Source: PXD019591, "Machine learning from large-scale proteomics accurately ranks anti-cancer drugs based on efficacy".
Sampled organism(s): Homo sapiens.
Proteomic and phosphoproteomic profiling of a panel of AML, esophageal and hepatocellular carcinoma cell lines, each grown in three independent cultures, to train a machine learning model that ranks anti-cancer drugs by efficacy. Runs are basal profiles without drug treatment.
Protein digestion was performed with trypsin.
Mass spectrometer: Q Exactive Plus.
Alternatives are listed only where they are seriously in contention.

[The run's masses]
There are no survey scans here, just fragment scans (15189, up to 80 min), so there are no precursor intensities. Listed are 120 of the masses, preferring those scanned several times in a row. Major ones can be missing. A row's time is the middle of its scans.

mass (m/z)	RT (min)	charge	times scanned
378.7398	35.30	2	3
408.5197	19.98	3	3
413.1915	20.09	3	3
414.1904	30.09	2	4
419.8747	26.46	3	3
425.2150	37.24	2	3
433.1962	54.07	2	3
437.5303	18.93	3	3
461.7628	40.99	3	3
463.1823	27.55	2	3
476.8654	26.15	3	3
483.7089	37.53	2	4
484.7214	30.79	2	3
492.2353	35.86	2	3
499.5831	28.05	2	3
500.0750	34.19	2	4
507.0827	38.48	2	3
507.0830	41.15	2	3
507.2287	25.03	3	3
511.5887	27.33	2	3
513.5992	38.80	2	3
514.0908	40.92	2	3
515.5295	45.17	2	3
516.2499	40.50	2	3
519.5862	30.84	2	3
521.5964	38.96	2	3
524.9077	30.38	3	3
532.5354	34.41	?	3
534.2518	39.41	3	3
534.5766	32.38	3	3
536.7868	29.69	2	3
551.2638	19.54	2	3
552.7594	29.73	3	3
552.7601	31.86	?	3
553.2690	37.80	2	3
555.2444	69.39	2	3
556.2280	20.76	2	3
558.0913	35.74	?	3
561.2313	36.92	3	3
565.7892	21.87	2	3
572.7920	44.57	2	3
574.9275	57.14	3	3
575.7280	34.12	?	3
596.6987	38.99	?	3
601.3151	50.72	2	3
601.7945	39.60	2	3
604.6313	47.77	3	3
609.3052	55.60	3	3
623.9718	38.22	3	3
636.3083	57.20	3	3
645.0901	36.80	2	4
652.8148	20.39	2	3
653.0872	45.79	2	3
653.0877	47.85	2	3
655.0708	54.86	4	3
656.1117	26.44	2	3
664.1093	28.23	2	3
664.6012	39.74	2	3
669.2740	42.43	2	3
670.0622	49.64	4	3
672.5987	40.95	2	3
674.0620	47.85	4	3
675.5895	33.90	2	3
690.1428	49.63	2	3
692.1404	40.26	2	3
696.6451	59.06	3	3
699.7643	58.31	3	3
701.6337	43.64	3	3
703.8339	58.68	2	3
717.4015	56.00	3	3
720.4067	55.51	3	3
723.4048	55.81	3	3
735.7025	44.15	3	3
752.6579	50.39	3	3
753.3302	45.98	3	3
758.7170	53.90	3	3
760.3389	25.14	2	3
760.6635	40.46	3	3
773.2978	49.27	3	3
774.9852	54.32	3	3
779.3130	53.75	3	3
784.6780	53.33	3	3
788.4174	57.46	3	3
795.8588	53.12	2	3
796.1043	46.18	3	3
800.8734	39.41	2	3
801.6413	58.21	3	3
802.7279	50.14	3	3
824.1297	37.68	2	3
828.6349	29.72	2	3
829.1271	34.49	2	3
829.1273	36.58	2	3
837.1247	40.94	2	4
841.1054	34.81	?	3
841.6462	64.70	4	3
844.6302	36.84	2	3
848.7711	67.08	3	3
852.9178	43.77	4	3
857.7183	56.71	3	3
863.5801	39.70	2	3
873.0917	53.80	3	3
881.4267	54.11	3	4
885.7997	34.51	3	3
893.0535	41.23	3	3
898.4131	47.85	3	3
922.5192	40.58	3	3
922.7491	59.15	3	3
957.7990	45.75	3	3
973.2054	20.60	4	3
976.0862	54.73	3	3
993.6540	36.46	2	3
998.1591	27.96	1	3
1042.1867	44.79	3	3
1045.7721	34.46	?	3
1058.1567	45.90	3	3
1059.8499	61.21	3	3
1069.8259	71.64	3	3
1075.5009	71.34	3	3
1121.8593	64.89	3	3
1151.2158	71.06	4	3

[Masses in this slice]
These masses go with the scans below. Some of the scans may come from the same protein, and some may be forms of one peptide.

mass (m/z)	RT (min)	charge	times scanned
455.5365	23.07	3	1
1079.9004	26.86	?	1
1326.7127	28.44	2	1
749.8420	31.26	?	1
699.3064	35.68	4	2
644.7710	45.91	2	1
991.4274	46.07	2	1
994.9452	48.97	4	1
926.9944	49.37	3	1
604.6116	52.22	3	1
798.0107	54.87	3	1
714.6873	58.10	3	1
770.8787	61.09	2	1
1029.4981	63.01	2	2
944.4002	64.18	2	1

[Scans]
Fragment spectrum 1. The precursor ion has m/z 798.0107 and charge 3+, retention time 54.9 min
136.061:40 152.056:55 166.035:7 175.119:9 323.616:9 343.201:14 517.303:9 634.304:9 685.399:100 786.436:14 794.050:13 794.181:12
Call: SSSLGSY(+79.97)DDEQEDLTPAQLTR [0.10]; else SS(+79.97)SLGSYDDEQEDLTPAQLTR [0.10]; else S(+79.97)SSLGSYDDEQEDLTPAQLTR [0.10]; else SSSLGS(+79.97)YDDEQEDLTPAQLTR [0.10]; else other [0.60]
Too few site-determining ions to place the modification firmly.
Source protein: Protein FAM13A (FAM13A, O94988), if the peptide is right
Ions assigned under the best match:
mz,ion
685.399,y6
786.436,y7
343.201,y6++
175.119,y1
517.303,y4

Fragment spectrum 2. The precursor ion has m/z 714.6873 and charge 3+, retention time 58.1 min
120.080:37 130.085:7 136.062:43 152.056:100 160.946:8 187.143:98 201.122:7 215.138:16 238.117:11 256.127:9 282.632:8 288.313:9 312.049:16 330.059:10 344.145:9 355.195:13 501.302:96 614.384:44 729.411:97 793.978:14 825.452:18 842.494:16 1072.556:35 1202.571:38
Call: TLQRLS(+79.97)SGFDDIDLPSAVK [0.45]; else TLQRLSS(+79.97)GFDDIDLPSAVK [0.40]
Too few site-determining ions to place the modification firmly.
Source protein: Plakophilin-3 (PKP3, Q9Y446)
Ions assigned under the best match:
mz,ion
187.143,a2
729.411,y7
501.302,y5
614.384,y6
1202.571,b11-H3PO4
120.080,imm(F)
1072.556,y10
825.452,b8-H3PO4
215.138,b2
842.494,y8
355.195,int(PSAV)
238.117,int(PSA-H2O)
256.127,int(PSA)
344.145,int(DDI)
130.085,y1-NH3

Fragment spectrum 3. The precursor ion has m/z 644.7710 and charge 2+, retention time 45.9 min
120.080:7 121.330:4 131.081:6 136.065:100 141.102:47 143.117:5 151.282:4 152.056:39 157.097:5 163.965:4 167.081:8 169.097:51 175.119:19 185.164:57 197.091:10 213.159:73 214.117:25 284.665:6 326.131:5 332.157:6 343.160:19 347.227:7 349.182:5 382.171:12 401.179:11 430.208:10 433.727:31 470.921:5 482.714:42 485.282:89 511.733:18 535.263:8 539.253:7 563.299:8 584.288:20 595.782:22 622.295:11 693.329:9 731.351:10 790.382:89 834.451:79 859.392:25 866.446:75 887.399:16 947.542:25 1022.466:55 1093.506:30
Call: PAYS(+79.97)PASWSSR [0.99]
Source protein: Plakophilin-3 (PKP3, Q9Y446)
Ions assigned:
mz,ion
790.382,y7
1022.466,y9-H3PO4
169.097,b2
141.102,a2
1093.506,y10-H3PO4
595.782,precursor-H3PO4++
175.119,y1
511.733,y9-H3PO4++
622.295,y5
401.179,b4-H3PO4
430.208,y8-H3PO4++
693.329,y6
535.263,y4
332.157,b3
349.182,y3

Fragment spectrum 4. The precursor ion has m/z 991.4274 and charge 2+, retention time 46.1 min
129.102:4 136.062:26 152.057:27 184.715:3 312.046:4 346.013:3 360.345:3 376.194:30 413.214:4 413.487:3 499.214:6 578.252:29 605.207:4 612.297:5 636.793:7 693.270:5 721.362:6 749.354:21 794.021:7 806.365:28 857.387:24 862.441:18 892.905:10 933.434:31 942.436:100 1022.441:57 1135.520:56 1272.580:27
Call: VASGS(+79.97)DLHLTDIDSDSNR [0.50]; else VAS(+79.97)GSDLHLTDIDSDSNR [0.50]
Too few site-determining ions to place the modification firmly.
Source protein: Unconventional myosin-XVIIIa (MYO18A, Q92614)
Ions assigned under the best match:
mz,ion
942.436,precursor-H3PO4++
1022.441,y9
1135.520,y10
376.194,y3
578.252,y5
806.365,y7
1272.580,y11
857.387,y16-H3PO4++
749.354,b8-H3PO4
862.441,b9-H3PO4
892.905,y17-H3PO4++
636.793,y11++
499.214,b6-H3PO4
612.297,b7-H3PO4

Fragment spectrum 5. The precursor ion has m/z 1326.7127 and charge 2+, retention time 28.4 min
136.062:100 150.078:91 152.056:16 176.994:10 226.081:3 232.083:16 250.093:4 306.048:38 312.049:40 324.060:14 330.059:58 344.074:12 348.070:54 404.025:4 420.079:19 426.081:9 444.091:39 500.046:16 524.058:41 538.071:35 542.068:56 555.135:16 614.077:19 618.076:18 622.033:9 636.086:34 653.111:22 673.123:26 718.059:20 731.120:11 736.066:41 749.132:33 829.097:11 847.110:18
Call: unknown

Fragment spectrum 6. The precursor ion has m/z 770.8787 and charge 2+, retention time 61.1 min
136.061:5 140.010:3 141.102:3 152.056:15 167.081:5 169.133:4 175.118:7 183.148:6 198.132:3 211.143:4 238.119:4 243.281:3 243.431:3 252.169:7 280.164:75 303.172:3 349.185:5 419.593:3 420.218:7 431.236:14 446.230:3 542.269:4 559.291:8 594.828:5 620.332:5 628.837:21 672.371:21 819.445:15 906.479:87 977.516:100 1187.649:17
Call: VSS(+79.97)PLASFLQQQR [0.95]
Source protein: Exophilin-5 (EXPH5, Q8NEV8)
Ions assigned:
mz,ion
977.516,y8
906.479,y7
672.371,y5
628.837,y11-H3PO4++
1187.649,y10
819.445,y6
431.236,y3
559.291,y4
175.118,y1
183.148,int(PL-CO)
542.269,y4-NH3
211.143,int(PL)
303.172,y2

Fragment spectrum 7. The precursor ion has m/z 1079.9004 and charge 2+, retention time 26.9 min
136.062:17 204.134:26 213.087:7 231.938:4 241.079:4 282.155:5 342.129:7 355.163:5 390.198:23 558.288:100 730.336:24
Call: ETEEQDSDS(+79.97)AEQGDPAGEGK [0.20]; else ETEEQDS(+79.97)DSAEQGDPAGEGK [0.20]; else ET(+79.97)EEQDSDSAEQGDPAGEGK [0.15]; else other [0.45]
Too few site-determining ions to place the modification firmly.
Source protein: Tripartite motif-containing protein 16 (TRIM16, O95361), if the peptide is right
Ions assigned under the best match:
mz,ion
558.288,y6
204.134,y2
730.336,y8
390.198,y4
213.087,b2-H2O
342.129,b3-H2O
355.163,int(PAGE)

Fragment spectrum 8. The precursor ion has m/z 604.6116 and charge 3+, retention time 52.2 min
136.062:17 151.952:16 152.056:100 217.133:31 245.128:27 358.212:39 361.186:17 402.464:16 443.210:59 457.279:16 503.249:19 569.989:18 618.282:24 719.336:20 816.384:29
Call: STPFIVPSS(+79.97)PTEQEGR [0.65]; else ST(+79.97)PFIVPSSPTEQEGR [0.15]; else STPFIVPS(+79.97)SPTEQEGR [0.05]; else S(+79.97)TPFIVPSSPTEQEGR [0.05]
Too few site-determining ions to place the modification firmly.
Source protein: TP53-binding protein 1 (TP53BP1, Q12888)
Ions assigned under the best match:
mz,ion
443.210,y8-H3PO4++
358.212,int(PFI)
816.384,y7
245.128,y4++
618.282,y5
719.336,y6
361.186,y3

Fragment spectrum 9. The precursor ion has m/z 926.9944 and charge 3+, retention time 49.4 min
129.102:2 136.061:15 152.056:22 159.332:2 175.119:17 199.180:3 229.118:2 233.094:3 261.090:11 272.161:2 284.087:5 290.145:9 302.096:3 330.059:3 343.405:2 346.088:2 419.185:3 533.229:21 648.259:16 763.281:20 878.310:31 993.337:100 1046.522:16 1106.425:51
Call: MES(+79.97)EGGADDSAEEGDLLDDDDNEDR [0.50]; else MESEGGADDS(+79.97)AEEGDLLDDDDNEDR [0.40]
Too few site-determining ions to place the modification firmly.
Source protein: Heterogeneous nuclear ribonucleoproteins C1/C2 (HNRNPC, P07910)
Ions assigned under the best match:
mz,ion
993.337,y8
1106.425,y9
878.310,y7
533.229,y4
763.281,y6
175.119,y1
648.259,y5
261.090,b2
290.145,y2
419.185,y3
302.096,int(ADD)
233.094,a2
346.088,int(DDD)
229.118,int(DL)

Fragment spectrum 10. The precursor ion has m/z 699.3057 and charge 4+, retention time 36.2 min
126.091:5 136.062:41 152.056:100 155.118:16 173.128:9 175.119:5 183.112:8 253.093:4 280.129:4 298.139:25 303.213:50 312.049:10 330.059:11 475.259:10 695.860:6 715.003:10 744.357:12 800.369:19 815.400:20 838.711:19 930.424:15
Call: S(+79.97)LDGAEFSRPASVSENHDAGPDGDKR [0.80]; else other [0.20]
Source protein: Band 4.1-like protein 1 (EPB41L1, Q9H4G0), if the peptide is right
Ions assigned:
mz,ion
303.213,y2
298.139,b3-H3PO4
815.400,y8
838.711,y24+++
800.369,y23+++
930.424,y9
744.357,y7
475.259,y4
183.112,b2-H3PO4
175.119,y1
253.093,a2

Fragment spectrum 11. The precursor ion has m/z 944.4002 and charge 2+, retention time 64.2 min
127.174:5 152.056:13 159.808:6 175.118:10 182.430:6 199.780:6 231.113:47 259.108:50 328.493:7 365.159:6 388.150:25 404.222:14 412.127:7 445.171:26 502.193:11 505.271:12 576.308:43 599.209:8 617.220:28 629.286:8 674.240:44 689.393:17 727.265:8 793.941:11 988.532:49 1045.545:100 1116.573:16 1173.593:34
Call: (+42.01)-S(+79.97)FEGGDGAGPAMLATGTAR [0.99]
Source protein: Isoform 3 of Proline-rich AKT1 substrate 1 (AKT1S1, Q96B36-3)
Ions assigned:
mz,ion
1045.545,y11
259.108,b2-H3PO4
988.532,y10
674.240,b7-H3PO4
576.308,y6
1173.593,y13
617.220,b6-H3PO4
445.171,b4-H3PO4
388.150,b3-H3PO4
689.393,y7
1116.573,y12
404.222,y4
505.271,y5
502.193,b5-H3PO4
175.118,y1

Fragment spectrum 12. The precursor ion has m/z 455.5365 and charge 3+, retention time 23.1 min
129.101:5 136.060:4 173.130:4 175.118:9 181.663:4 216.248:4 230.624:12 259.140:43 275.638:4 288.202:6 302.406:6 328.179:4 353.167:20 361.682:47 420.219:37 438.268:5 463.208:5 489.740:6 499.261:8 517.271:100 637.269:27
Call: ATHGS(+79.97)NSLPSSAR [0.45]; else ATHGSNS(+79.97)LPSSAR [0.25]; else AT(+79.97)HGSNSLPSSAR [0.20]
Too few site-determining ions to place the modification firmly.
Source protein: Disks large homolog 5 (DLG5, Q8TDM6)
Ions assigned under the best match:
mz,ion
517.271,y5
259.140,y5++
420.219,y4
637.269,b7-H3PO4
175.118,y1
499.261,y5-H2O

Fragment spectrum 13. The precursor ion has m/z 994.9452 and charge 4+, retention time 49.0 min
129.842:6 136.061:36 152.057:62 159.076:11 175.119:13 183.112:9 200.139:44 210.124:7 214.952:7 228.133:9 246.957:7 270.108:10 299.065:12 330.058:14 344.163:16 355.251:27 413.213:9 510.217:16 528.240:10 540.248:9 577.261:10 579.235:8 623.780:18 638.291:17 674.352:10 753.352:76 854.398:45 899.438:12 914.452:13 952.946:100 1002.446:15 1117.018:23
Call: QVPVM(+15.99)QGTGM(+15.99)QGASIQGGSQPGGFS(+79.97)PGQNQVTPQDHEK [0.60]; else other [0.40]
Source protein: Cleavage stimulation factor subunit 2 (CSTF2, P33240), if the peptide is right
Ions assigned:
mz,ion
952.946,y18-H3PO4++
753.352,y6
854.398,y7
200.139,a2
638.291,y5-H2O
344.163,int(PVM(+15.99))
159.076,int(GT)
528.240,y4
413.213,y3
228.133,b2
210.124,b2-H2O

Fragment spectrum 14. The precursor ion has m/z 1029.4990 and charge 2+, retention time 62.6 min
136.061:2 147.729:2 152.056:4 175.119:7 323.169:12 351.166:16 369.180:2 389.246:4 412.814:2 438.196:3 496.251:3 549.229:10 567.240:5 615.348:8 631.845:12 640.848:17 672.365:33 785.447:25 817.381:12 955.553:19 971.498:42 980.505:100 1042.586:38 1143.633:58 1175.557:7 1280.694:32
Call: (-17.03)-QVSAS(+79.97)ELHTSGILGPETLR [0.80]; else (-17.03)-QVS(+79.97)ASELHTSGILGPETLR [0.15]
Too few site-determining ions to place the modification firmly.
Source protein: Epiplakin (EPPK1, P58107)
Ions assigned under the best match:
mz,ion
980.505,precursor-H3PO4++
1143.633,y11
1042.586,y10
672.365,y6
1280.694,y12
785.447,y7
955.553,y9
640.848,y12++
351.166,b4-H2O
817.381,b8-H3PO4
631.845,y12-H2O++
615.348,y5
175.119,y1
1175.557,b12-H3PO4
567.240,b6-H3PO4
389.246,y3
438.196,b5-H3PO4
369.180,b4

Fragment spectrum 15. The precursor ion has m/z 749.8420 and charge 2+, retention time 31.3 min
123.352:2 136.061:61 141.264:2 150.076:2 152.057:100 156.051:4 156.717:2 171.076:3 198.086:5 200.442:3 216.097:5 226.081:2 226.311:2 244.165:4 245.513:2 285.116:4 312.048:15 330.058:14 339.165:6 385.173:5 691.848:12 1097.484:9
Call: QSSVTQVTEQS(+79.97)PK [0.70]; else QSSVTQVT(+79.97)EQSPK [0.10]; else QSSVT(+79.97)QVTEQSPK [0.05]
Too few site-determining ions to place the modification firmly.
Source protein: Zinc finger protein 638 (ZNF638, Q14966)
Ions assigned under the best match:
mz,ion
1097.484,y9
198.086,b2-H2O
216.097,b2
385.173,b4-NH3
244.165,y2
285.116,b3-H2O

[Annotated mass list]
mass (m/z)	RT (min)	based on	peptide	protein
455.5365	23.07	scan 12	ATHGS(+79.97)NSLPSSAR (site uncertain)	DLG5
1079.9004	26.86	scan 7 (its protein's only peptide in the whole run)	ETEEQDSDS(+79.97)AEQGDPAGEGK (only a guess)	TRIM16, if the peptide is right (rests on one peptide)
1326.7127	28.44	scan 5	unknown	-
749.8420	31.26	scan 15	QSSVTQVTEQS(+79.97)PK (site uncertain)	ZNF638
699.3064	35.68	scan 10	S(+79.97)LDGAEFSRPASVSENHDAGPDGDKR (uncertain)	EPB41L1, if the peptide is right
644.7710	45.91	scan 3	PAYS(+79.97)PASWSSR	PKP3
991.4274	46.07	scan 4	VASGS(+79.97)DLHLTDIDSDSNR (site uncertain)	MYO18A
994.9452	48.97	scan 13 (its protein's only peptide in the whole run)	QVPVM(+15.99)QGTGM(+15.99)QGASIQGGSQPGGFS(+79.97)PGQNQVTPQDHEK (uncertain)	CSTF2, if the peptide is right (rests on one peptide)
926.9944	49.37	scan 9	MES(+79.97)EGGADDSAEEGDLLDDDDNEDR (site uncertain)	HNRNPC
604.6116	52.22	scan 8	STPFIVPSS(+79.97)PTEQEGR (site uncertain)	TP53BP1
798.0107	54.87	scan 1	SSSLGSY(+79.97)DDEQEDLTPAQLTR (only a guess)	FAM13A, if the peptide is right
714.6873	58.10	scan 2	TLQRLS(+79.97)SGFDDIDLPSAVK (site uncertain)	PKP3
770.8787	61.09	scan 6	VSS(+79.97)PLASFLQQQR	EXPH5
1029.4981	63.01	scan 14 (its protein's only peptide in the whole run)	(-17.03)-QVSAS(+79.97)ELHTSGILGPETLR (site uncertain)	EPPK1 (rests on one peptide)
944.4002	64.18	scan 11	(+42.01)-S(+79.97)FEGGDGAGPAMLATGTAR	AKT1S1

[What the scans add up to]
- Scans 2 and 3: 2 peptides of Plakophilin-3 (PKP3, Q9Y446). These scans cover residues 112-122 and 308-326 of its 797 residues.